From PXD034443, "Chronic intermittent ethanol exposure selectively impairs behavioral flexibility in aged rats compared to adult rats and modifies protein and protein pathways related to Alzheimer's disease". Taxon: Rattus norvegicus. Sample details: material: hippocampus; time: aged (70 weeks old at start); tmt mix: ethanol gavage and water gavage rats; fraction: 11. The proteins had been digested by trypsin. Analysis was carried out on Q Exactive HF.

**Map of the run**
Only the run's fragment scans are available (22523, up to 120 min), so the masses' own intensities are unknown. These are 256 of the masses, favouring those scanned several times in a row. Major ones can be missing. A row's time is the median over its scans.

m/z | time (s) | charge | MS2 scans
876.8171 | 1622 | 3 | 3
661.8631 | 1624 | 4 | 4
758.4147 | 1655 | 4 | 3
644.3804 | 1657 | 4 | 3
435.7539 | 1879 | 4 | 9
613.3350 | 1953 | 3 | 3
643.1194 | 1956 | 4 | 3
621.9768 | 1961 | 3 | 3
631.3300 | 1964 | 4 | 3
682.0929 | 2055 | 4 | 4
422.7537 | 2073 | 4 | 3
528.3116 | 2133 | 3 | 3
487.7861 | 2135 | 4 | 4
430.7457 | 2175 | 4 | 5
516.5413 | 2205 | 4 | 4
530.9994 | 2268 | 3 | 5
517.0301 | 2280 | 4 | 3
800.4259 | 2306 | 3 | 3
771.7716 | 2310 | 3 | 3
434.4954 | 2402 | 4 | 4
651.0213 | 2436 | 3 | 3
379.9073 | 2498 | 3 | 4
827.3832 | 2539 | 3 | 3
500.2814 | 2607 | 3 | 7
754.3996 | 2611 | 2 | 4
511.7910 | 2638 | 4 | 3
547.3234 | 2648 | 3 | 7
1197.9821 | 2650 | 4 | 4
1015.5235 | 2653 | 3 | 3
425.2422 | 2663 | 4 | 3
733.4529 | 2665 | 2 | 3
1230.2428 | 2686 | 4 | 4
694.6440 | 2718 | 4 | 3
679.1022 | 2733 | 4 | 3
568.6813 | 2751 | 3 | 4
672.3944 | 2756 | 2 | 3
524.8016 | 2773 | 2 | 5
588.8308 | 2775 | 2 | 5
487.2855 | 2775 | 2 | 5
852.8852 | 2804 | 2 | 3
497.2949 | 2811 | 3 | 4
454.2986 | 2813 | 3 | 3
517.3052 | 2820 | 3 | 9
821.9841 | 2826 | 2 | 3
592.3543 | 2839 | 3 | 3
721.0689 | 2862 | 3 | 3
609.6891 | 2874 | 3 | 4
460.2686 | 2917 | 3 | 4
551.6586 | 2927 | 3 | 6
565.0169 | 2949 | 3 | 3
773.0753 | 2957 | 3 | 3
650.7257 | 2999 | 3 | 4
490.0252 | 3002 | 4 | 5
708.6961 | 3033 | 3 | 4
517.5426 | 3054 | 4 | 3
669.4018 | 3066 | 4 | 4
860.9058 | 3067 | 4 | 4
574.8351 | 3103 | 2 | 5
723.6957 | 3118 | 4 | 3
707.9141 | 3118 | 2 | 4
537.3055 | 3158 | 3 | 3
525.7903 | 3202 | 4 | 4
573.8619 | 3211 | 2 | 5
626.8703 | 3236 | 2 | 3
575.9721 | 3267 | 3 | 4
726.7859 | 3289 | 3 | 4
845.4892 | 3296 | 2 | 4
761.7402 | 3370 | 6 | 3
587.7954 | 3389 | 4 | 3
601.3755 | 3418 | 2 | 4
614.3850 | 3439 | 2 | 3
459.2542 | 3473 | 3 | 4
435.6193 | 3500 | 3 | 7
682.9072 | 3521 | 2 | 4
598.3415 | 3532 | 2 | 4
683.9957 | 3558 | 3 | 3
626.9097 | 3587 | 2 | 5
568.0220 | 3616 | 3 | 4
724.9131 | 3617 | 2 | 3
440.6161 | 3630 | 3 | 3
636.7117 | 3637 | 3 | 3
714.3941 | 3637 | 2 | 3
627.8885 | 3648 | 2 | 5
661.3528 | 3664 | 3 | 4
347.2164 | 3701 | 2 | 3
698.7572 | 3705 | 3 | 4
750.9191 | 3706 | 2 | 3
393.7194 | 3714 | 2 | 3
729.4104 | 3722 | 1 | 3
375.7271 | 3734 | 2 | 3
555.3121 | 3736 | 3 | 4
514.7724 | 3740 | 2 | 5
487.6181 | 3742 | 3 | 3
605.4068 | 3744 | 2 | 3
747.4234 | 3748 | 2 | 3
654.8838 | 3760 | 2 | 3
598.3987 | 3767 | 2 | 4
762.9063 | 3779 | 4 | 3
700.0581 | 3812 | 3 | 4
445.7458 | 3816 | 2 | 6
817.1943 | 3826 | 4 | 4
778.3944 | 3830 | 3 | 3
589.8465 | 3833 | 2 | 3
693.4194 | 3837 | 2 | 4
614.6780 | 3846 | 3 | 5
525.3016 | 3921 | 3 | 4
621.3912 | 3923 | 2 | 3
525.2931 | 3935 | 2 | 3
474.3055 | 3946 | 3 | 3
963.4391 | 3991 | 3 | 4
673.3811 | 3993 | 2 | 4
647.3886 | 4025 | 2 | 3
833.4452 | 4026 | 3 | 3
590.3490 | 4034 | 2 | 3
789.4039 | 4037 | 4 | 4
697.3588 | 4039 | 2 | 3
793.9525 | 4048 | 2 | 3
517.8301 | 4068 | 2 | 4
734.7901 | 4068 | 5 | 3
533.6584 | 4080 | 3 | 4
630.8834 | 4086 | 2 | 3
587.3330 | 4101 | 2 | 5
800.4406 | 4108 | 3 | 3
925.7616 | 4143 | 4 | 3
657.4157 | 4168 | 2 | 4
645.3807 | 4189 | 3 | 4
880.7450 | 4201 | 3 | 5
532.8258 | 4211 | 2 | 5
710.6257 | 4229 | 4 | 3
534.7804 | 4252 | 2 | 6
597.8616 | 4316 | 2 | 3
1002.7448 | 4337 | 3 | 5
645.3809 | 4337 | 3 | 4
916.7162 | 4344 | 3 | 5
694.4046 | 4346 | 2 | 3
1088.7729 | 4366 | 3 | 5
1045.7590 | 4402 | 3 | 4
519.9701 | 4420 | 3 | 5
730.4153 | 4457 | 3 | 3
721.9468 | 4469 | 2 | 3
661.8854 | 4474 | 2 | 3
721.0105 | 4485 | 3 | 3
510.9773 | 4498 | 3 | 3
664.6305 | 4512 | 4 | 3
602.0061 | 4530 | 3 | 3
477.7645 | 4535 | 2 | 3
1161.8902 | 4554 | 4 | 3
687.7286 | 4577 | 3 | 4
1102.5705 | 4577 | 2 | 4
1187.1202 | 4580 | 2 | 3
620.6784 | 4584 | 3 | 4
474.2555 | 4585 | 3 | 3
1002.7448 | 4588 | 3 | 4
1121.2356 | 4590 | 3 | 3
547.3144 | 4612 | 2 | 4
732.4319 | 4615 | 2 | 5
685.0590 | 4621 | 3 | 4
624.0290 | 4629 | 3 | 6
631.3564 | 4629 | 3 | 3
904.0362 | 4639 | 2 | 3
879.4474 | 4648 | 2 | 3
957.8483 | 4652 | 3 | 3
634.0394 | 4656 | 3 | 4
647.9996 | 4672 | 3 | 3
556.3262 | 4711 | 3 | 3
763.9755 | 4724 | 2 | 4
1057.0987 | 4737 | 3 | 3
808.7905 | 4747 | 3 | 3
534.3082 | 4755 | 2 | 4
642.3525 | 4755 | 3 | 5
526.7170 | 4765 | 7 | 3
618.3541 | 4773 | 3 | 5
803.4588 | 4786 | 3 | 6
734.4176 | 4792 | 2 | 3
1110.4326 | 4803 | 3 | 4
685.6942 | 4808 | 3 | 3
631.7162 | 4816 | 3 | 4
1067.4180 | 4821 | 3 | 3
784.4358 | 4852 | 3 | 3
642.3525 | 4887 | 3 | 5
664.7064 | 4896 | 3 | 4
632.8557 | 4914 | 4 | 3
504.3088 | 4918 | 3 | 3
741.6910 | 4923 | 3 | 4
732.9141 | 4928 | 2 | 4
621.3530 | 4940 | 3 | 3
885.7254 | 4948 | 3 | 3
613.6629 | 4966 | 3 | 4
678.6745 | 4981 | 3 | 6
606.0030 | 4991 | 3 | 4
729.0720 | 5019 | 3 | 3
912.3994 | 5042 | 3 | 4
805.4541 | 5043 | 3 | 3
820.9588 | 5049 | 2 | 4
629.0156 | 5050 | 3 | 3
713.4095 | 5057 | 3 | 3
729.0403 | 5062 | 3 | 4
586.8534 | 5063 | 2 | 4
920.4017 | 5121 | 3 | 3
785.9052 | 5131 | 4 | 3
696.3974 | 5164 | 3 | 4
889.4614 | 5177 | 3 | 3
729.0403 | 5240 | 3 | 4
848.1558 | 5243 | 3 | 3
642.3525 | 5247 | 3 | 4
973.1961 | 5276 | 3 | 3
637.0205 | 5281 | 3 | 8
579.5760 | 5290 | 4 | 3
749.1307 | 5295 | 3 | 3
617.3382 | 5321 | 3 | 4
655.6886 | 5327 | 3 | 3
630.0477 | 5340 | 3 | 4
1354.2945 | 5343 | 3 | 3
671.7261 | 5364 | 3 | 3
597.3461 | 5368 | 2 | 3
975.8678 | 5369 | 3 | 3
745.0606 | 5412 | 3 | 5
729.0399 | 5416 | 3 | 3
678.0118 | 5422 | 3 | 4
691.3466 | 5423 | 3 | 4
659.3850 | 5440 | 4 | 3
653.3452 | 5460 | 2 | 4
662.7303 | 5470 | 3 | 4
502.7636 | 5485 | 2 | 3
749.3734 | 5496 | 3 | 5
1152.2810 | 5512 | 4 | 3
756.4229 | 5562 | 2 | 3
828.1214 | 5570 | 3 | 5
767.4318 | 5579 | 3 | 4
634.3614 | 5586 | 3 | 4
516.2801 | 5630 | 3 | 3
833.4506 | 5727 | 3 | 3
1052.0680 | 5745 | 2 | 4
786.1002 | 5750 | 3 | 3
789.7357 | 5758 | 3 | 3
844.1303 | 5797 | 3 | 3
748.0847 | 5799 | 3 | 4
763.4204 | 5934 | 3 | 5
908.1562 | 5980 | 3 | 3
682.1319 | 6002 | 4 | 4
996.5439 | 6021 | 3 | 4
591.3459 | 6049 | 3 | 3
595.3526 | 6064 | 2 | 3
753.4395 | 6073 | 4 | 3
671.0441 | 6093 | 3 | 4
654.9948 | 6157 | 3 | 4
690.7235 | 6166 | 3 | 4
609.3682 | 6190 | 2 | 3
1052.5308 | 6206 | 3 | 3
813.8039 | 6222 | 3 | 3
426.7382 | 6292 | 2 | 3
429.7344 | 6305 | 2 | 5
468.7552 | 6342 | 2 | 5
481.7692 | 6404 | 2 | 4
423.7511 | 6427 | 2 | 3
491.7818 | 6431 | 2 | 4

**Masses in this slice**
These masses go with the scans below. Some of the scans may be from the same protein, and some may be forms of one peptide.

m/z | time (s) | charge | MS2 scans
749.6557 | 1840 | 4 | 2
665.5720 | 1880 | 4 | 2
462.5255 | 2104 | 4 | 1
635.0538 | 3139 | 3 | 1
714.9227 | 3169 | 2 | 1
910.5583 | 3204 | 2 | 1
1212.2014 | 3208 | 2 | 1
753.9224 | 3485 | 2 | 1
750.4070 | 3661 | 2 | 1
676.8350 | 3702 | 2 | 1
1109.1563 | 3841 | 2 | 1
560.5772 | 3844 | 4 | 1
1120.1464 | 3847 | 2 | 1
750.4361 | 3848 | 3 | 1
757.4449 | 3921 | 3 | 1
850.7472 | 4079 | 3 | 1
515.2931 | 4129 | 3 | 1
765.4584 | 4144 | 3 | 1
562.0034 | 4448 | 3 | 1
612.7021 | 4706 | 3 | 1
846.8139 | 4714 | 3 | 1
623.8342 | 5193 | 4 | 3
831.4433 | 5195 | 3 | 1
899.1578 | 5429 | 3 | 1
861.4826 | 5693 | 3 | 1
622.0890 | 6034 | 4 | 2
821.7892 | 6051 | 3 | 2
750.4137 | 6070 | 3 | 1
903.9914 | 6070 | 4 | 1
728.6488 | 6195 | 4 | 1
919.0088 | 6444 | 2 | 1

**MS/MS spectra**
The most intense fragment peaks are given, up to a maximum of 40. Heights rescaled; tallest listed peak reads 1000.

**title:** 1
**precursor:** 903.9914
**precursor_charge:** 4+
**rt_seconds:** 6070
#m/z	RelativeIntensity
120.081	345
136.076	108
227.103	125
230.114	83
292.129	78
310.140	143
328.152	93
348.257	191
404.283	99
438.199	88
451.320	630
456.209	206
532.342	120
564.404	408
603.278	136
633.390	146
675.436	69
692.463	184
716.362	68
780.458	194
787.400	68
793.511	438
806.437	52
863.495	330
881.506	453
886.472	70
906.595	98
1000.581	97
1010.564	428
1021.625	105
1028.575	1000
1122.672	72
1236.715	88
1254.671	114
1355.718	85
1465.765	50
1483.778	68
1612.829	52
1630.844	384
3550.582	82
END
Assignments:
immonium F	120.08
immonium Y	136.08
internal PE	227.10
internal QT	230.11
internal YQ	292.13
internal PET-H2O	310.14
internal PET	328.15
b1	404.28
y1	451.32
internal PETQ	456.21
b2	532.34
y2	564.40
internal PETQF	603.28
b3	633.39
y3-NH3	675.44
y3	692.46
internal PETQFI	716.36
b4	780.46
y4	793.51
b5-H2O	863.50
b5	881.51
y5	906.60
a6	1000.58
b6-H2O	1010.56
y6	1021.63
b6	1028.58
y7	1122.67
y8	1236.72
b8	1254.67
b9	1355.72
b10-H2O	1465.77
b10	1483.78
b11-H2O	1612.83
b11	1630.84
Best match: [TMTpro]-VQTFTFPETQFIAVTAYQNTDITQLK[TMTpro] [secure]
Protein: T-box brain transcription factor 1 (Tbr1, D4A6N8)

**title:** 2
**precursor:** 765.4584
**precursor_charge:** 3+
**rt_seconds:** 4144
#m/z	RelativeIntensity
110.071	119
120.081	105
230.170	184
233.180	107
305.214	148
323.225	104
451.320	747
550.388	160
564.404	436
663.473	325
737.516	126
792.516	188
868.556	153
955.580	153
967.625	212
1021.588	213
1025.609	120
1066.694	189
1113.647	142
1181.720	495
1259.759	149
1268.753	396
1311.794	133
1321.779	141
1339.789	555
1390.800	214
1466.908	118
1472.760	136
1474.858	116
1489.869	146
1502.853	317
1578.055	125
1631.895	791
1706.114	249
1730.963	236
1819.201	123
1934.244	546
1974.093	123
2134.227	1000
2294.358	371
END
Assignments:
whole tag	305.21
y1	451.32
y2	564.40
y3	663.47
b1	737.52
y4	792.52
b2	868.56
y5	955.58
b3	967.63
b4	1066.69
y7	1113.65
b5	1181.72
b6	1268.75
a7	1311.79
b7-H2O	1321.78
b7	1339.79
a8	1474.86
b8	1502.85
b9	1631.90
b10	1730.96
parent	2294.36
Best match: [TMTpro]-K[TMTpro]MVVDSAYEVIK[TMTpro] [secure]
Protein: L-lactate dehydrogenase B chain (Ldhb, P42123)

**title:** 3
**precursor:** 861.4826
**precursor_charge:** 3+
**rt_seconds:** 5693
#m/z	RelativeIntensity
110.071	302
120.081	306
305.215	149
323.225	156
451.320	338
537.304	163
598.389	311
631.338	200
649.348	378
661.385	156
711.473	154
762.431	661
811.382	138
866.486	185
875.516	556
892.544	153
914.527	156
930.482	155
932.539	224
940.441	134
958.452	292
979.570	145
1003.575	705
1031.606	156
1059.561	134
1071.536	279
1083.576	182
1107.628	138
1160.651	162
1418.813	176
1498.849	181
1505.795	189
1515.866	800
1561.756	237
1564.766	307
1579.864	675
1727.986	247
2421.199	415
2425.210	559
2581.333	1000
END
Assignments:
whole tag	305.22
internal PPTLQ	537.30
b3-H2O	631.34
b3	649.35
b4	762.43
y9-CH4SO	866.49
b5	875.52
y9	930.48
y10-CH4SO	979.57
b6	1003.58
y11-CH4SO	1107.63
y14-CH4SO	1418.81
y15-CH4SO	1515.87
y15	1579.86
Best match: [TMTpro]-EQSLLQPPTLQLLNGM[Oxidation]GPLGR [probable]
Protein: Serine/threonine-protein kinase SIK3 (Sik3, M0RD40)

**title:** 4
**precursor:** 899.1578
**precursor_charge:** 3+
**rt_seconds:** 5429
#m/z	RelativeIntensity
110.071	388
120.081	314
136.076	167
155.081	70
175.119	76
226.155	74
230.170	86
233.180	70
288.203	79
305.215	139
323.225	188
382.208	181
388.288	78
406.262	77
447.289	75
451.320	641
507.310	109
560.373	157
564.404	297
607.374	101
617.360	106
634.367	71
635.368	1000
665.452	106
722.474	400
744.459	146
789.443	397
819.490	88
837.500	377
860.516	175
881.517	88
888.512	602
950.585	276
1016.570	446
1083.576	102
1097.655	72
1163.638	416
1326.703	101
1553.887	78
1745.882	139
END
Assignments:
immonium F	120.08
immonium Y	136.08
internal PG	155.08
whole tag	305.22
internal QPGV	382.21
b1	406.26
y1	451.32
b2	507.31
y2	564.40
a3	607.37
b3-H2O	617.36
b3	635.37
y3	665.45
y4	722.47
b5	789.44
y5-H2O	819.49
y5	837.50
a6	860.52
b6	888.51
y6	950.59
b7	1016.57
y7	1097.66
b8	1163.64
b9	1326.70
b13	1745.88
Best match: [TMTpro]-TTQPGVQFYTGNFLDGTLK[TMTpro] [secure]
Protein: Galactose mutarotase (Galm, Q66HG4)

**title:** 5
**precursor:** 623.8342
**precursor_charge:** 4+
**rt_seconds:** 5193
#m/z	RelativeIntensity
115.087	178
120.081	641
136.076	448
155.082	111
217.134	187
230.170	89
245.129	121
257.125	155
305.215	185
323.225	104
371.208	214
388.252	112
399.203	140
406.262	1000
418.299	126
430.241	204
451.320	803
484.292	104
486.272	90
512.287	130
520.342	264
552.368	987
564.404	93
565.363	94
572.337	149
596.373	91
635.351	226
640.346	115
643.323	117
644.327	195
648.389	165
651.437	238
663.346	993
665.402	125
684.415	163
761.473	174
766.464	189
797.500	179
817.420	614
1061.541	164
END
Assignments:
immonium F	120.08
immonium Y	136.08
internal PG	155.08
internal PF-CO	217.13
internal PF	245.13
whole tag	305.22
internal PGPF	399.20
b1	406.26
y1	451.32
internal PFLQ	486.27
internal PGPFL	512.29
y2	552.37
a3	635.35
internal PGPFLQ	640.35
y3	651.44
b3	663.35
y4	766.46
b5	817.42
b7	1061.54
Best match: [TMTpro]-TPC[Carbamidomethyl]PGPFLQYNFDVTK[TMTpro] [secure]
Protein: Propionate--CoA ligase (Acss2, A0A8I6GJ11)

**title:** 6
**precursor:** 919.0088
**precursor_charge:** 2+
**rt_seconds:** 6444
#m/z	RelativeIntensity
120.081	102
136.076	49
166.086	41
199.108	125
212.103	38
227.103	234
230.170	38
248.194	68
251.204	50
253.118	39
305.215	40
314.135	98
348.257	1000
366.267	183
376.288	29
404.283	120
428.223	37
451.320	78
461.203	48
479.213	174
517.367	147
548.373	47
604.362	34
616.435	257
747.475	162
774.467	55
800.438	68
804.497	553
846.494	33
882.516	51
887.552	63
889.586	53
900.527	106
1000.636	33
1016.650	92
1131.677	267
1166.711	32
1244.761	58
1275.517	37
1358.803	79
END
Assignments:
immonium F	120.08
y1	166.09
internal PE-CO	199.11
internal NP	212.10
internal PE	227.10
y2	253.12
whole tag	305.22
internal PES	314.14
a1	376.29
b1	404.28
y4-H2O	461.20
y4	479.21
b2	517.37
b3	616.44
b4	747.48
b5	804.50
b7	1016.65
b8	1131.68
b9	1244.76
b10	1358.80
Best match: [TMTpro]-VLVMGIVDLNPESF [secure]
Protein: Galectin (Lgalsl, B4F7A3)

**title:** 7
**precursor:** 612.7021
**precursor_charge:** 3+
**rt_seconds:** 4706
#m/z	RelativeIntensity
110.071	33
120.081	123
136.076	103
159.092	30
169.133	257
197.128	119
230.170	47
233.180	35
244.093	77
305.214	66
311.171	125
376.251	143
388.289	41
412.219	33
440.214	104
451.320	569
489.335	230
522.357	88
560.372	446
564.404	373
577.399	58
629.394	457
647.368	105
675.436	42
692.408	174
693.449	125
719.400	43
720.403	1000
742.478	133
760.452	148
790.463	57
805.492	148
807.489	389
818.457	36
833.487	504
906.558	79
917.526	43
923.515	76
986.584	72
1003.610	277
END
Assignments:
internal PV-CO	169.13
internal PV	197.13
internal NE	244.09
whole tag	305.21
internal PVN	311.17
b1	376.25
internal PVNE	440.21
y1	451.32
b2	489.34
b3	560.37
y2	564.40
y3-H2O	675.44
a4	692.41
y3	693.45
b4	720.40
y4-NH3	790.46
a5	805.49
y4	807.49
b5	833.49
y5	906.56
y6-NH3	986.58
y6	1003.61
Best match: [TMTpro]-ALAC[Carbamidomethyl]IPVNELK[TMTpro] [secure]
Protein: Peptide-N(4)-(N-acetyl-beta-glucosaminyl)asparagine amidase (Ngly1, Q5XI55)

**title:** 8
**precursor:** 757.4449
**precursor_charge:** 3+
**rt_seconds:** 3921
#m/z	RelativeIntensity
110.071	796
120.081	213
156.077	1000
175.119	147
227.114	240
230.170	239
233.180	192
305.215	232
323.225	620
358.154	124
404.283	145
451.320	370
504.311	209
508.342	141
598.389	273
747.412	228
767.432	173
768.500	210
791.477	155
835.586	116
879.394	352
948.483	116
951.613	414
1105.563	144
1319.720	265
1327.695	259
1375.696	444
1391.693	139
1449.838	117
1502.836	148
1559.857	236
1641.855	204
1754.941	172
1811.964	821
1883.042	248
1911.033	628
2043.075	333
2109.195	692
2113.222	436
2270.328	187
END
Assignments:
immonium F	120.08
whole tag	305.22
b1	404.28
y1	451.32
y2	598.39
y4	768.50
b3	951.61
y9	1319.72
b8	1502.84
b9	1559.86
parent	2270.33
Best match: [TMTpro]-VK[TMTpro]N[Deamidated]GTTYEGIFK[TMTpro] [secure]
Protein: Ataxin 2-like (Atxn2l, A0A0G2JYE0)

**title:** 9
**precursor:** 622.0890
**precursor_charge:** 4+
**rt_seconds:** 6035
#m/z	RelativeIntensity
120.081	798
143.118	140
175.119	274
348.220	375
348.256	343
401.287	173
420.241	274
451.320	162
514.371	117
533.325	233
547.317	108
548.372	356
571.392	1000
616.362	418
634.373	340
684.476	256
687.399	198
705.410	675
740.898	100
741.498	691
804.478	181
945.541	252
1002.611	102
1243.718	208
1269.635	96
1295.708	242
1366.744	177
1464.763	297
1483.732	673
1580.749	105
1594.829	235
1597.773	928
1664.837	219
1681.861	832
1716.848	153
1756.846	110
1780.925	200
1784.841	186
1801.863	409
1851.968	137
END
Assignments:
immonium F	120.08
y1	175.12
y3	401.29
b1	420.24
y4	514.37
b2	533.33
y5	571.39
b3-H2O	616.36
b3	634.37
y6	684.48
b4-H2O	687.40
b4	705.41
y14++	740.90
y7	741.50
b5	804.48
y9	1002.61
y12	1295.71
y13	1366.74
b12	1483.73
b13-NH3	1580.75
y15	1594.83
b13	1597.77
y16-NH3	1664.84
y16	1681.86
y17	1780.93
b15-NH3	1784.84
b15	1801.86
y18	1851.97
Best match: [TMTpro]-DLTAVSNNAGVDNFGLGLLLR with a sodium ion in place of a proton (+21.982 Da) (unlocalised) [probable]
Protein: Succinyl-CoA:3-ketoacid coenzyme A transferase 1, mitochondrial (Oxct1, B2GV06)

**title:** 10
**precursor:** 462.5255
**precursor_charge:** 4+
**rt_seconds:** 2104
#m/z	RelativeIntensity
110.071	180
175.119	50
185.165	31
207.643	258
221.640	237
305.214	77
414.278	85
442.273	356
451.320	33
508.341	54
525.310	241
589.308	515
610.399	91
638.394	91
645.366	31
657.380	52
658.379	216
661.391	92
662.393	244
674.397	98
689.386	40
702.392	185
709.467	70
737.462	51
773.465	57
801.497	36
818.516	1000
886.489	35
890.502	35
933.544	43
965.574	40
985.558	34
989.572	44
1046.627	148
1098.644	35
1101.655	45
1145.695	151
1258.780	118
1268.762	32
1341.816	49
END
Assignments:
immonium H	110.07
y1	175.12
b1++	221.64
whole tag	305.21
a1	414.28
b1	442.27
b2-CH4SO	525.31
b2	589.31
b3-CH4SO	638.39
a3	674.40
b3	702.39
b4-CH4SO	737.46
y4-NH3	801.50
y4	818.52
y5	933.54
b6-CH4SO	965.57
y6	1046.63
y7	1145.70
y8	1258.78
y9-CH4SO	1341.82
Best match: [TMTpro]-HM[Oxidation]LVLDPNK[TMTpro]R [secure]
Protein: Serine/threonine-protein kinase SIK3 (Sik3, M0RD40)

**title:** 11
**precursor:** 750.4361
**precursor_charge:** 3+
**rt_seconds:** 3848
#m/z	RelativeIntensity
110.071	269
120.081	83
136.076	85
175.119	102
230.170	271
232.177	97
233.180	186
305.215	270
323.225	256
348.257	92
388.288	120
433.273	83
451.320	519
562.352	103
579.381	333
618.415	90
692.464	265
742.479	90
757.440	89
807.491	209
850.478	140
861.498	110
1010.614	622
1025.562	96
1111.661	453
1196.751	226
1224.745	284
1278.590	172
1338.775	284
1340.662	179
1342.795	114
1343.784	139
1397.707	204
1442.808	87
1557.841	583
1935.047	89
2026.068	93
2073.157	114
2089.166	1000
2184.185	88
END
Assignments:
whole tag	305.22
y1	451.32
y2-NH3	562.35
y2	579.38
y3	692.46
y4	807.49
b4	1010.61
y5	1025.56
b5	1111.66
a6	1196.75
b6	1224.75
b7	1442.81
b8	1557.84
Best match: [TMTpro]-K[TMTpro]SADTLW[Dioxidation]DIQK[TMTpro] [probable]
Protein: L-lactate dehydrogenase B chain (Ldhb, P42123)

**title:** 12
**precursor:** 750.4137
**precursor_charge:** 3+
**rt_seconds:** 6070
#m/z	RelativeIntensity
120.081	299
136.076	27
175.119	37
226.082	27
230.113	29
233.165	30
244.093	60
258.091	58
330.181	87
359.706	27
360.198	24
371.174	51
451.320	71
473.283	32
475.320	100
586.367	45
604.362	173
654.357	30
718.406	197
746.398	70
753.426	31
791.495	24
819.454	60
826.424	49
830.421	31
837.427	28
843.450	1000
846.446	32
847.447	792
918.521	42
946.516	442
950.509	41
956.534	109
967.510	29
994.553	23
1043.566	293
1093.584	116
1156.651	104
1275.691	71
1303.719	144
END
Assignments:
immonium F	120.08
y1	175.12
internal EN-H2O	226.08
internal EN	244.09
internal PC[Carbamidomethyl]	258.09
y3	360.20
internal LPC[Carbamidomethyl]	371.17
y4	473.28
b2	475.32
y5	586.37
b3	604.36
b4	718.41
y6	746.40
a5	819.45
y7-NH3	826.42
b5-NH3	830.42
y7	843.45
b5	847.45
a6	918.52
b6	946.52
y8	956.53
y9	1043.57
b7	1093.58
y10	1156.65
b9-H2O	1275.69
y11	1303.72
Best match: [TMTpro]-GIENEVFLSLPC[Carbamidomethyl]ILNAR [secure]
Protein: L-lactate dehydrogenase B chain (Ldhb, P42123)

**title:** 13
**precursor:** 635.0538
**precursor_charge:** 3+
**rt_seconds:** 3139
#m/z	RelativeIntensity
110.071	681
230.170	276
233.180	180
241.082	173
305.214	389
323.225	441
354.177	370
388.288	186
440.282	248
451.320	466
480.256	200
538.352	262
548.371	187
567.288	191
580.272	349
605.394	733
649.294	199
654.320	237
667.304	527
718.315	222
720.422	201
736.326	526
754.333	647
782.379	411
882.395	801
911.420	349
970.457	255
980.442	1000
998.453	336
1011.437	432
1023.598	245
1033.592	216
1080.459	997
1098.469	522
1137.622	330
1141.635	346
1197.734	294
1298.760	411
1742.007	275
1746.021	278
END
Assignments:
whole tag	305.21
y1	451.32
y2	548.37
y3	605.39
y4	720.42
b6	1298.76
Best match: [TMTpro]-K[TMTpro]AFLDN[Deamidated]GPK[TMTpro] [favoured]
Protein: Eukaryotic translation initiation factor 4 gamma 2 (Eif4g2, A0ABZ3NNC4), if the peptide is right

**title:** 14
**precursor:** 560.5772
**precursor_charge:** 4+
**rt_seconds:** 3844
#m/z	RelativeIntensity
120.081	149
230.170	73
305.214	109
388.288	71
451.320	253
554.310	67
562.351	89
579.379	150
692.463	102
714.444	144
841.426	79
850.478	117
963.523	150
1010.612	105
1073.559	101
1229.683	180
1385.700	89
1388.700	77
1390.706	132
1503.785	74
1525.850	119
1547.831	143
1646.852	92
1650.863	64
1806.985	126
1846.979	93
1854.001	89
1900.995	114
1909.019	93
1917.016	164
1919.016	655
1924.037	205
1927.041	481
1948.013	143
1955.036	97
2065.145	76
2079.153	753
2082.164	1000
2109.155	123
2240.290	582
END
Assignments:
whole tag	305.21
y1	451.32
y2-NH3	562.35
y2	579.38
y3	692.46
b4	1010.61
y7	1229.68
b8	1547.83
Best match: [TMTpro]-K[TMTpro]SADTLWDIQK[TMTpro] plus a sodium ion in place of a proton (+21.982 Da), site not determined [uncertain]
Protein: L-lactate dehydrogenase B chain (Ldhb, P42123), if the peptide is right

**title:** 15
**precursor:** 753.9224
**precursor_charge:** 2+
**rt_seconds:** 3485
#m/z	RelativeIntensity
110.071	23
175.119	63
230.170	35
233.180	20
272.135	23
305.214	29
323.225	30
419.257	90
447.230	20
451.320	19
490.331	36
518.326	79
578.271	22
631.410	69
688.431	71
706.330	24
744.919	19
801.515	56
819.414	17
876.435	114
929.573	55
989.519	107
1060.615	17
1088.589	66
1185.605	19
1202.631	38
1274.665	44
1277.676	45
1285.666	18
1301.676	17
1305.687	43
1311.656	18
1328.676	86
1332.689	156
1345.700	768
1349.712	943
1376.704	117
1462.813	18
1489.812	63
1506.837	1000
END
Assignments:
y1	175.12
y2-NH3	272.14
whole tag	305.21
b1	419.26
y4	447.23
a2	490.33
b2	518.33
y5	578.27
b3	631.41
b4	688.43
y6	706.33
parent-H2O++	744.92
b5	801.52
y7	819.41
y8	876.44
b6	929.57
y9	989.52
b7	1060.62
y10	1088.59
parent	1506.84
Best match: [TMTpro]-NVIGLQMGTNR [secure]
Protein: Transgelin-2 (Tagln2, Q5XFX0)

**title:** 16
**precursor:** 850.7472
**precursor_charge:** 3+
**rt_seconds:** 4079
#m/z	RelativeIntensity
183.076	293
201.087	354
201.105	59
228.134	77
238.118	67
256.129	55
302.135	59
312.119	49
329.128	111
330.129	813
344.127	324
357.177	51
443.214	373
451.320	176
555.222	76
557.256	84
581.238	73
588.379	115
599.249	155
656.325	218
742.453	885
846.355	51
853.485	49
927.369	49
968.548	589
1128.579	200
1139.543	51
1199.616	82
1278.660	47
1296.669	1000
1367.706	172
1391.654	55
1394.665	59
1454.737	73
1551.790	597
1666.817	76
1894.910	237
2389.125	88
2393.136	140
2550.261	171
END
Assignments:
b2-H2O	183.08
b2	201.09
internal LN	228.13
internal PSA-H2O	238.12
internal PSA	256.13
a3	302.14
b3-H2O	312.12
internal PAC[Carbamidomethyl]	329.13
b3	330.13
internal PMD	344.13
internal ELN	357.18
b4	443.21
y1	451.32
internal PAC[Carbamidomethyl]PE	555.22
b5	557.26
y2	588.38
internal PMDPSA	599.25
b6	656.33
y4	742.45
y5-H2O	853.49
y6	968.55
y7	1128.58
y8	1199.62
y9-H2O	1278.66
y9	1296.67
y10	1367.71
y11	1454.74
y12	1551.79
y13	1666.82
y15	1894.91
Best match: [Acetyl]-SAELNVPMDPSAPAC[Carbamidomethyl]PEPGHK[TMTpro] [secure]
Protein: Calcium release-activated calcium modulator 2 protein (Orai2, B2ZDP9)

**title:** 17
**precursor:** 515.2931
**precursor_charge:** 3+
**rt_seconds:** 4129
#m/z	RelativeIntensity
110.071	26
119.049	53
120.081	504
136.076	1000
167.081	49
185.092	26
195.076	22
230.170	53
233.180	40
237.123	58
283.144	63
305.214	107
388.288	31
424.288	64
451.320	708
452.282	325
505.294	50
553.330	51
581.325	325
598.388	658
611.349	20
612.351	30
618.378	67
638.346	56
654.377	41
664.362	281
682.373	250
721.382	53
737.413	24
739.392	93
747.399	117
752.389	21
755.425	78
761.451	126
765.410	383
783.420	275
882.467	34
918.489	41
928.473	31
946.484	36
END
Assignments:
immonium F	120.08
immonium Y	136.08
whole tag	305.21
a1	424.29
y1	451.32
b1	452.28
a2	553.33
b2	581.33
y2	598.39
a3	654.38
b3-H2O	664.36
b3	682.37
a4	755.43
y3	761.45
b4-H2O	765.41
b4	783.42
a5	918.49
b5-H2O	928.47
b5	946.48
Best match: [TMTpro]-FETTYFK[TMTpro] [secure]
Protein: Propionate--CoA ligase (Acss2, A0A8I6GJ11)

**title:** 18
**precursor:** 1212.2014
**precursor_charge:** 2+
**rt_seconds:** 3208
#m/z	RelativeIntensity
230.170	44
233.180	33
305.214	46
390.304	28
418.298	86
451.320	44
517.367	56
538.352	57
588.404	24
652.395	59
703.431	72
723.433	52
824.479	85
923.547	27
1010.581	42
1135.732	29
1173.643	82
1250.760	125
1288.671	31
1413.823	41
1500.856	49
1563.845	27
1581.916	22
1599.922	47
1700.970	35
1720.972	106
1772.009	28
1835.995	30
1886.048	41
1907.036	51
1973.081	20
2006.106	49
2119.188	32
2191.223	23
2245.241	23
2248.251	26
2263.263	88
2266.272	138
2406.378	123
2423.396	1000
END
Assignments:
whole tag	305.21
a1	390.30
b1	418.30
y1	451.32
b2	517.37
y2	538.35
b3	588.40
y3	652.40
b4	703.43
y4	723.43
y5	824.48
y6	923.55
y7	1010.58
b5	1135.73
y8	1173.64
b6	1250.76
y9	1288.67
b7	1413.82
b8	1500.86
b9-H2O	1581.92
b9	1599.92
b10	1700.97
y10	1720.97
b11	1772.01
y11	1836.00
b12	1886.05
y12	1907.04
b13	1973.08
y13	2006.11
parent	2423.40
Best match: [TMTpro]-IVADK[TMTpro]DYSVTANSK[TMTpro] [secure]
Protein: L-lactate dehydrogenase B chain (Ldhb, P42123)

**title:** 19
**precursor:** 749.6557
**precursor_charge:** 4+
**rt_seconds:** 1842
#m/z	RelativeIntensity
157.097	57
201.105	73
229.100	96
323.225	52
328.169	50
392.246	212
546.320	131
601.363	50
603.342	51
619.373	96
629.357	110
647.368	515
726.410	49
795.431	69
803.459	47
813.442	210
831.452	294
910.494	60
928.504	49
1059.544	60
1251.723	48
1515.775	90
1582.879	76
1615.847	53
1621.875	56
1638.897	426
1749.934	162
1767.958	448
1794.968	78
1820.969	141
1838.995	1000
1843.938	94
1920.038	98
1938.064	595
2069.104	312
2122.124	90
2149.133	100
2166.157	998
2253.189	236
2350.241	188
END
Assignments: -
Best match: unassigned

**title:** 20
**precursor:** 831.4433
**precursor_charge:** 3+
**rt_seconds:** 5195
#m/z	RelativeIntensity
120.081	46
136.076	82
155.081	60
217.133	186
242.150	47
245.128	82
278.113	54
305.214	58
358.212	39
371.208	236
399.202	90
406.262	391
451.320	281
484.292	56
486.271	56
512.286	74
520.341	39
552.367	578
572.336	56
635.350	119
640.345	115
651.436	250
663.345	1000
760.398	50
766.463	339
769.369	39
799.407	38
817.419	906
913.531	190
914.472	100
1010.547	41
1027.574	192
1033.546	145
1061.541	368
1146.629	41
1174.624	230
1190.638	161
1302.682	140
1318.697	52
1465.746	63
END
Same neutral mass as scan 5, at another charge and at about the same time. Shared peaks include scan 5's b1, b3, b5, b7, y1, y2, y3 and y4.
Assignments:
immonium F	120.08
immonium Y	136.08
internal PG	155.08
internal PF-CO	217.13
internal LQ	242.15
internal PF	245.13
internal YN	278.11
whole tag	305.21
internal PFL	358.21
internal PGPF	399.20
b1	406.26
y1	451.32
internal PFLQ	486.27
internal PGPFL	512.29
y2	552.37
a3	635.35
internal PGPFLQ	640.35
y3	651.44
b3	663.35
b4	760.40
y4	766.46
b5-H2O	799.41
b5	817.42
y5	913.53
b6	914.47
y6-NH3	1010.55
y6	1027.57
a7	1033.55
b7	1061.54
a8	1146.63
b8	1174.62
y7	1190.64
b9	1302.68
y8	1318.70
b10	1465.75
Best match: [TMTpro]-TPC[Carbamidomethyl]PGPFLQYNFDVTK[TMTpro] [secure]
Protein: Propionate--CoA ligase (Acss2, A0A8I6GJ11)

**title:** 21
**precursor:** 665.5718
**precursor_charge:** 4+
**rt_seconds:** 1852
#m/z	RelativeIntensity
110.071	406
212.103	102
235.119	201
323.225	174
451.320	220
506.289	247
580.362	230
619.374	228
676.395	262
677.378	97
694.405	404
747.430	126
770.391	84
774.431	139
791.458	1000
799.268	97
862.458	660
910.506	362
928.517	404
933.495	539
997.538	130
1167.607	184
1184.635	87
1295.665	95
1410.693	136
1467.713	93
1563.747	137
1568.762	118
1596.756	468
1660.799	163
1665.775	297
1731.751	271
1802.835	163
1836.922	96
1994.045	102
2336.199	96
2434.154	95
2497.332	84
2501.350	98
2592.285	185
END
Assignments: -
Best match: unknown

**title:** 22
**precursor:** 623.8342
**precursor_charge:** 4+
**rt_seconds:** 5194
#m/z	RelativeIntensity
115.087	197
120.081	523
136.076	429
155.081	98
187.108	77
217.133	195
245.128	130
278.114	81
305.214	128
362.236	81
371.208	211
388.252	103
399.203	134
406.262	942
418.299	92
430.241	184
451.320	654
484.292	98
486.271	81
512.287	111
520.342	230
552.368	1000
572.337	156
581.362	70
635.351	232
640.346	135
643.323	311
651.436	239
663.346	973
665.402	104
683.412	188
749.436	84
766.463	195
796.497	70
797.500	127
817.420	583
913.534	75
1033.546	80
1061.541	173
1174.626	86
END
The same precursor as scan 5 and at about the same time. Shared peaks include scan 5's b1, b3, b5, b7, y1, y2, y3 and y4.
Assignments:
immonium F	120.08
immonium Y	136.08
internal PG	155.08
internal PF-CO	217.13
internal PF	245.13
internal YN	278.11
whole tag	305.21
internal PGPF	399.20
b1	406.26
y1	451.32
internal PFLQ	486.27
internal PGPFL	512.29
y2	552.37
a3	635.35
internal PGPFLQ	640.35
y3	651.44
b3	663.35
y4-NH3	749.44
y4	766.46
b5	817.42
y5	913.53
a7	1033.55
b7	1061.54
b8	1174.63
Best match: [TMTpro]-TPC[Carbamidomethyl]PGPFLQYNFDVTK[TMTpro] [secure]
Protein: Propionate--CoA ligase (Acss2, A0A8I6GJ11)

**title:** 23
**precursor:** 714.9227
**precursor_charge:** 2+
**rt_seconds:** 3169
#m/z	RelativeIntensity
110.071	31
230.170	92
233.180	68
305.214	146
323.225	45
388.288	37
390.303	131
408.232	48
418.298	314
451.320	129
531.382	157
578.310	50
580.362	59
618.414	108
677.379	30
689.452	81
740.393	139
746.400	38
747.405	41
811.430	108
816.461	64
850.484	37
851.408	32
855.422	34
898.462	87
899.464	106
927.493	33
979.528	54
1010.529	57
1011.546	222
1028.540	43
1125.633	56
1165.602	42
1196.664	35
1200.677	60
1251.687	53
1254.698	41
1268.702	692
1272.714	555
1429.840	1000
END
Assignments:
whole tag	305.21
a1	390.30
b1	418.30
y1	451.32
b2	531.38
y2	580.36
b3	618.41
b4	689.45
y3	740.39
y4	811.43
y5	898.46
y6	1011.55
Best match: [TMTpro]-ILSAC[Carbamidomethyl]EK[TMTpro] [secure]
Protein: Coatomer subunit alpha (Copa, G3V6T1)

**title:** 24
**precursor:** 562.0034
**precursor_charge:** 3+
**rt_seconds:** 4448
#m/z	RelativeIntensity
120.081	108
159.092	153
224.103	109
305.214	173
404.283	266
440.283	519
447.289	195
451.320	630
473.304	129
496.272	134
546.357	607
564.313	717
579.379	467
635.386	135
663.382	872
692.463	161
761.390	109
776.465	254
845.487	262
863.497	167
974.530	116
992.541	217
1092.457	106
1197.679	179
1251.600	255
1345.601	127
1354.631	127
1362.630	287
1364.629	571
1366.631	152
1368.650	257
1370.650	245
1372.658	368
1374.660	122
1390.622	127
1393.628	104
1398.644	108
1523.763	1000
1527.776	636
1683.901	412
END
Assignments:
whole tag	305.21
b1	404.28
y1	451.32
b2	564.31
y2	579.38
a3	635.39
b3	663.38
y3	692.46
b4	776.47
b5-H2O	845.49
b5	863.50
b6-H2O	974.53
b6	992.54
Best match: [TMTpro]-VC[Carbamidomethyl]VLSELQK[TMTpro] [secure]
Protein: Phosphatidylinositol-3,4,5-trisphosphate-dependent Rac exchange factor 2 (Prex2, A0ABK0L6V7)

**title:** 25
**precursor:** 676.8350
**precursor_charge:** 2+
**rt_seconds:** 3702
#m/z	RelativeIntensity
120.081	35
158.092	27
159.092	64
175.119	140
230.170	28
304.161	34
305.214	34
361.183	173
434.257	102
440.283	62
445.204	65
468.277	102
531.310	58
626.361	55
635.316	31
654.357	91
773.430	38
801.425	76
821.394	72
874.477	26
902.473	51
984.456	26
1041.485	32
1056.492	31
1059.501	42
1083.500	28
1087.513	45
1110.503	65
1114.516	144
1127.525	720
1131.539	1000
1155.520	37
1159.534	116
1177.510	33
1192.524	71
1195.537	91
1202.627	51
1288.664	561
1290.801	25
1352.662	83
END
Assignments:
immonium F	120.08
y1-NH3	158.09
immonium W	159.09
y1	175.12
y2	304.16
whole tag	305.21
a1	440.28
b1	468.28
a2	626.36
y5-CH4SO	635.32
b2	654.36
a3	773.43
b3	801.43
y6-CH4SO	821.39
a4	874.48
b4	902.47
parent	1352.66
Best match: [TMTpro]-YWFTM[Oxidation]ER [secure]
Protein: V-type proton ATPase subunit S1 (Atp6ap1, O54715)

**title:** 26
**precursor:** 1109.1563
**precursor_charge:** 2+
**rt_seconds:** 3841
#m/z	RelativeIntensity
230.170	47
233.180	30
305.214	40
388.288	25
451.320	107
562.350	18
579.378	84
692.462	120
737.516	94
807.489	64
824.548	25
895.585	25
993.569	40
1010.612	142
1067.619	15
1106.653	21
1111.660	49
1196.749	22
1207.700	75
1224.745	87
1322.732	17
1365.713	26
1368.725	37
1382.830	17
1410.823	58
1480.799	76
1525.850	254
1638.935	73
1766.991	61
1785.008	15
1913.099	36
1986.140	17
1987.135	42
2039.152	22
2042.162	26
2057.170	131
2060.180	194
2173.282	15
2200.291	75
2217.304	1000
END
Against scan 11, the neutral mass is about 31.99 Da lighter. The peaks in common include scan 11's b4, b5, b6, y1, y2, y3 and y4. Moved by the same mass: that scan's b7 to 1410.82, b8 to 1525.85, y5 to 993.57.
Assignments:
whole tag	305.21
y1	451.32
y2-NH3	562.35
y2	579.38
y3	692.46
b1	737.52
y4	807.49
b2	824.55
b3	895.59
y5	993.57
b4	1010.61
y6	1106.65
b5	1111.66
a6	1196.75
y7	1207.70
b6	1224.75
y8	1322.73
a7	1382.83
b7	1410.82
y10	1480.80
b8	1525.85
b9	1638.94
b10	1766.99
parent	2217.30
Best match: [TMTpro]-K[TMTpro]SADTLWDIQK[TMTpro] [secure]
Protein: L-lactate dehydrogenase B chain (Ldhb, P42123)

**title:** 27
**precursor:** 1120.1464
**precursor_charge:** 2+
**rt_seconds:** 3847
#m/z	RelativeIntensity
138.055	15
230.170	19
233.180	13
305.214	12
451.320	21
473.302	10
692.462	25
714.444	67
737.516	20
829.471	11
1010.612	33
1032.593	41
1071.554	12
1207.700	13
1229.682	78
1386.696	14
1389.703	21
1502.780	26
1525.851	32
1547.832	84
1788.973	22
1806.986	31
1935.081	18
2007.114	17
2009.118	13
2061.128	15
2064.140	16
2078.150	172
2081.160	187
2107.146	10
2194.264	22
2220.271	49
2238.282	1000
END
Against scan 26, the neutral mass is about 21.98 Da heavier. The peaks in common include scan 26's b1, b4, y1 and y3. Shifted by that mass: scan 26's b8 to 1547.83, b10 to 1788.97, y4 to 829.47, y7 to 1229.68, y10 to 1502.78.
Assignments:
whole tag	305.21
y1	451.32
y3	692.46
b1	737.52
y4	829.47
b4	1010.61
y7	1229.68
y10	1502.78
b8	1547.83
b10	1788.97
Best match: [TMTpro]-K[TMTpro]SADTLWDIQK[TMTpro] + a sodium ion in place of a proton (+21.982 Da) (site open) [probable]
Protein: L-lactate dehydrogenase B chain (Ldhb, P42123)

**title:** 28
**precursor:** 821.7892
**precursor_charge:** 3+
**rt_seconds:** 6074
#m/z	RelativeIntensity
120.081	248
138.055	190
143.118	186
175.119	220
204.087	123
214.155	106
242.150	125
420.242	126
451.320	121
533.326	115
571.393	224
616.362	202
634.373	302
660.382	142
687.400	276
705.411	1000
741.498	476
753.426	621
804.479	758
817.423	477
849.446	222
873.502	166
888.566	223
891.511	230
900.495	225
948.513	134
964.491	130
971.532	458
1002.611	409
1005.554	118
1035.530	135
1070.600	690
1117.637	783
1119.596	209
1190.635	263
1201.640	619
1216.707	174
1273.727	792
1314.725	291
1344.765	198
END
Relative to scan 9, the neutral mass is about 21.98 Da lighter. The peaks in common include that scan's b2, b3, b4, b5, y1, y5, y7 and y9. Shifted by that mass: scan 9's y12 to 1273.73, y13 to 1344.77.
Assignments:
immonium F	120.08
y1	175.12
b1	420.24
b2	533.33
y5	571.39
b3-H2O	616.36
b3	634.37
b4-H2O	687.40
b4	705.41
y7	741.50
b5	804.48
b6-H2O	873.50
y8	888.57
b6	891.51
y9	1002.61
b7	1005.55
y10	1117.64
b8	1119.60
b9	1190.64
y11	1216.71
y12	1273.73
y13	1344.77
Best match: [TMTpro]-DLTAVSNNAGVDNFGLGLLLR [secure]
Protein: Succinyl-CoA:3-ketoacid coenzyme A transferase 1, mitochondrial (Oxct1, B2GV06)

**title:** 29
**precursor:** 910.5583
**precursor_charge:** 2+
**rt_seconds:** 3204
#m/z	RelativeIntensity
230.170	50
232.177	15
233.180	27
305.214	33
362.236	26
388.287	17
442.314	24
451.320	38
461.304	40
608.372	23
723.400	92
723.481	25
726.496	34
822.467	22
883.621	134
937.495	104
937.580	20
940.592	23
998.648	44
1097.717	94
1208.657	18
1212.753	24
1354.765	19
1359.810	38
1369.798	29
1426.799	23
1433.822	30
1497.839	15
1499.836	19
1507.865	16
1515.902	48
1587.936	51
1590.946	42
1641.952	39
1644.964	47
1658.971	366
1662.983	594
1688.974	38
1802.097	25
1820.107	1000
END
Assignments:
whole tag	305.21
b1	362.24
y1	451.32
b2	461.30
b3	608.37
b4	723.40
b5	822.47
y2	883.62
b6	937.50
y3	998.65
y4	1097.72
y5	1212.75
y6	1359.81
b7	1369.80
parent	1820.11
Best match: [TMTpro]-GVFDVDK[TMTpro]K[TMTpro] [secure]
Protein: Succinyl-CoA:3-ketoacid coenzyme A transferase 1, mitochondrial (Oxct1, B2GV06)

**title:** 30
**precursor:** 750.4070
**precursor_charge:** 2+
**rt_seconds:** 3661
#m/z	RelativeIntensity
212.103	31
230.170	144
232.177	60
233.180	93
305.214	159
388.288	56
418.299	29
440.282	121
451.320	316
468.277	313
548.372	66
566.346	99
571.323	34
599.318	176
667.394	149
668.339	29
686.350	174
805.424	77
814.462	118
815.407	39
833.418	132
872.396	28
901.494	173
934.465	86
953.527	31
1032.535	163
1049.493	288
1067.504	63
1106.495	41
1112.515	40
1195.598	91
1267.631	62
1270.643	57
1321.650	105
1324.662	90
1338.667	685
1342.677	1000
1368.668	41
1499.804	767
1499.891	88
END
Assignments:
whole tag	305.21
a1	440.28
y1	451.32
b1	468.28
y2	566.35
a2	571.32
b2	599.32
y3	667.39
b3-H2O	668.34
b3	686.35
a4	805.42
y4	814.46
b4-H2O	815.41
b4	833.42
y5	901.49
b5	934.47
y6	1032.54
b6	1049.49
parent	1499.80
Best match: [TMTpro]-YMSFTDK[TMTpro] [secure]
Protein: Serine/threonine-protein kinase PAK 1 (Pak1, P35465)

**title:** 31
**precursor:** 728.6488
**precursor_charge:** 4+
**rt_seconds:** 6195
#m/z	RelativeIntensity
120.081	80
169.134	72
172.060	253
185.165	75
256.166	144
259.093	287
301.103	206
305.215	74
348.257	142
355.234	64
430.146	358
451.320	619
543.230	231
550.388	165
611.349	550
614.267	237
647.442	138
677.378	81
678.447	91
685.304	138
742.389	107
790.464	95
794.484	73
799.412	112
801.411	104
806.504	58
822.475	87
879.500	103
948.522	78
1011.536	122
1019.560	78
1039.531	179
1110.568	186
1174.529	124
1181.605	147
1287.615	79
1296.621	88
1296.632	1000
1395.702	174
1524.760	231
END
Assignments:
whole tag	305.22
y1	451.32
y2	550.39
y3	647.44
b4	677.38
b5	790.46
Best match: [TMTpro]-DGTVLC[Carbamidomethyl]ELINSLYPEGQAPVK[TMTpro] [probable]
Protein: Transgelin-2 (Tagln2, Q5XFX0)

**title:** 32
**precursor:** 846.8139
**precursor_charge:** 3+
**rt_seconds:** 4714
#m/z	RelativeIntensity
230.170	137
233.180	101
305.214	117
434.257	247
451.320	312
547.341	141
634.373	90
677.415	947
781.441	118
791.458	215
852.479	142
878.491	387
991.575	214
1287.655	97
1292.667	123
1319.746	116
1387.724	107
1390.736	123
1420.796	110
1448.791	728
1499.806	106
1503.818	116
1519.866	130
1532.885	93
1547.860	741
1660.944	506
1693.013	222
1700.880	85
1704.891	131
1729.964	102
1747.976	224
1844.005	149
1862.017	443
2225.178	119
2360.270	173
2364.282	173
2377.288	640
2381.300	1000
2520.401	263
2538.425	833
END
Assignments: -
Best match: no reliable match

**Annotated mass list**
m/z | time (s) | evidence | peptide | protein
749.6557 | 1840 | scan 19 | no label | -
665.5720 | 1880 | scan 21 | no label | -
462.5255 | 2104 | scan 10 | [TMTpro]-HM[Oxidation]LVLDPNK[TMTpro]R | Sik3
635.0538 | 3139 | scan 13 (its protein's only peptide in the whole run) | [TMTpro]-K[TMTpro]AFLDN[Deamidated]GPK[TMTpro] (uncertain) | Eif4g2, if the peptide is right (rests on one peptide)
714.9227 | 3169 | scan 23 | [TMTpro]-ILSAC[Carbamidomethyl]EK[TMTpro] | Copa
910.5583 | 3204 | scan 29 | [TMTpro]-GVFDVDK[TMTpro]K[TMTpro] | Oxct1
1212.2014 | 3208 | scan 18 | [TMTpro]-IVADK[TMTpro]DYSVTANSK[TMTpro] | Ldhb
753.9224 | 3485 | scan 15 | [TMTpro]-NVIGLQMGTNR | Tagln2
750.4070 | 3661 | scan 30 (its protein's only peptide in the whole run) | [TMTpro]-YMSFTDK[TMTpro] | Pak1 (rests on one peptide)
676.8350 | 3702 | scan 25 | [TMTpro]-YWFTM[Oxidation]ER | Atp6ap1
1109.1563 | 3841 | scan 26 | [TMTpro]-K[TMTpro]SADTLWDIQK[TMTpro] | Ldhb
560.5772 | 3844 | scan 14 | [TMTpro]-K[TMTpro]SADTLWDIQK[TMTpro] with a sodium ion in place of a proton (+21.982 Da); the site is not settled (only a guess) | Ldhb, if the peptide is right
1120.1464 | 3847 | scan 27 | [TMTpro]-K[TMTpro]SADTLWDIQK[TMTpro] + a sodium ion in place of a proton (+21.982 Da) (site open) | Ldhb
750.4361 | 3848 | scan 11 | [TMTpro]-K[TMTpro]SADTLW[Dioxidation]DIQK[TMTpro] | Ldhb
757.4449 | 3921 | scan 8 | [TMTpro]-VK[TMTpro]N[Deamidated]GTTYEGIFK[TMTpro] | Atxn2l
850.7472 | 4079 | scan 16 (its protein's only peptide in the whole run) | [Acetyl]-SAELNVPMDPSAPAC[Carbamidomethyl]PEPGHK[TMTpro] | Orai2 (rests on one peptide)
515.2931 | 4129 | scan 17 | [TMTpro]-FETTYFK[TMTpro] | Acss2
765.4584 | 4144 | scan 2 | [TMTpro]-K[TMTpro]MVVDSAYEVIK[TMTpro] | Ldhb
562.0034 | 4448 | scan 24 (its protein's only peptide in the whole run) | [TMTpro]-VC[Carbamidomethyl]VLSELQK[TMTpro] | Prex2 (rests on one peptide)
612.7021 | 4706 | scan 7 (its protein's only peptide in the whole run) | [TMTpro]-ALAC[Carbamidomethyl]IPVNELK[TMTpro] | Ngly1 (rests on one peptide)
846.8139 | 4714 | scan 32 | no label | -
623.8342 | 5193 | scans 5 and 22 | [TMTpro]-TPC[Carbamidomethyl]PGPFLQYNFDVTK[TMTpro] | Acss2
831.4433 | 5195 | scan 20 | [TMTpro]-TPC[Carbamidomethyl]PGPFLQYNFDVTK[TMTpro] | Acss2
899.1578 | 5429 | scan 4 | [TMTpro]-TTQPGVQFYTGNFLDGTLK[TMTpro] | Galm
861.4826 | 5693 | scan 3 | [TMTpro]-EQSLLQPPTLQLLNGM[Oxidation]GPLGR | Sik3
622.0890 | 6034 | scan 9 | [TMTpro]-DLTAVSNNAGVDNFGLGLLLR with a sodium ion in place of a proton (+21.982 Da); the site is not settled | Oxct1
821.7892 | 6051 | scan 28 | [TMTpro]-DLTAVSNNAGVDNFGLGLLLR | Oxct1
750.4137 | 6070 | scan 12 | [TMTpro]-GIENEVFLSLPC[Carbamidomethyl]ILNAR | Ldhb
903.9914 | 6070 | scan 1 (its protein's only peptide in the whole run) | [TMTpro]-VQTFTFPETQFIAVTAYQNTDITQLK[TMTpro] | Tbr1 (rests on one peptide)
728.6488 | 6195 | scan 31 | [TMTpro]-DGTVLC[Carbamidomethyl]ELINSLYPEGQAPVK[TMTpro] | Tagln2
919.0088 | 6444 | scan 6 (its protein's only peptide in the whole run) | [TMTpro]-VLVMGIVDLNPESF | Lgalsl (rests on one peptide)

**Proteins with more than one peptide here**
- Scans 2, 11, 12, 18, 26 and 27: 4 peptides of L-lactate dehydrogenase B chain (Ldhb, P42123). These scans cover residues 78-91, 233-244, 283-299 and 319-329 of its 334 residues. Scan 14 may belong here too.
- Scans 3 and 10: 2 peptides of Serine/threonine-protein kinase SIK3 (Sik3, M0RD40). These scans cover residues 296-305 and 528-548 of its 1369 residues.
- Scans 5, 17, 20 and 22: 2 peptides of Propionate--CoA ligase (Acss2, A0A8I6GJ11). These scans cover residues 87-102 and 563-569 of its 728 residues.
- Scans 9, 28 and 29: 2 peptides of Succinyl-CoA:3-ketoacid coenzyme A transferase 1, mitochondrial (Oxct1, B2GV06). These scans cover residues 84-104 and 474-481 of its 520 residues.
- Scans 15 and 31: 2 peptides of Transgelin-2 (Tagln2, Q5XFX0). These scans cover residues 58-78 and 172-182 of its 199 residues.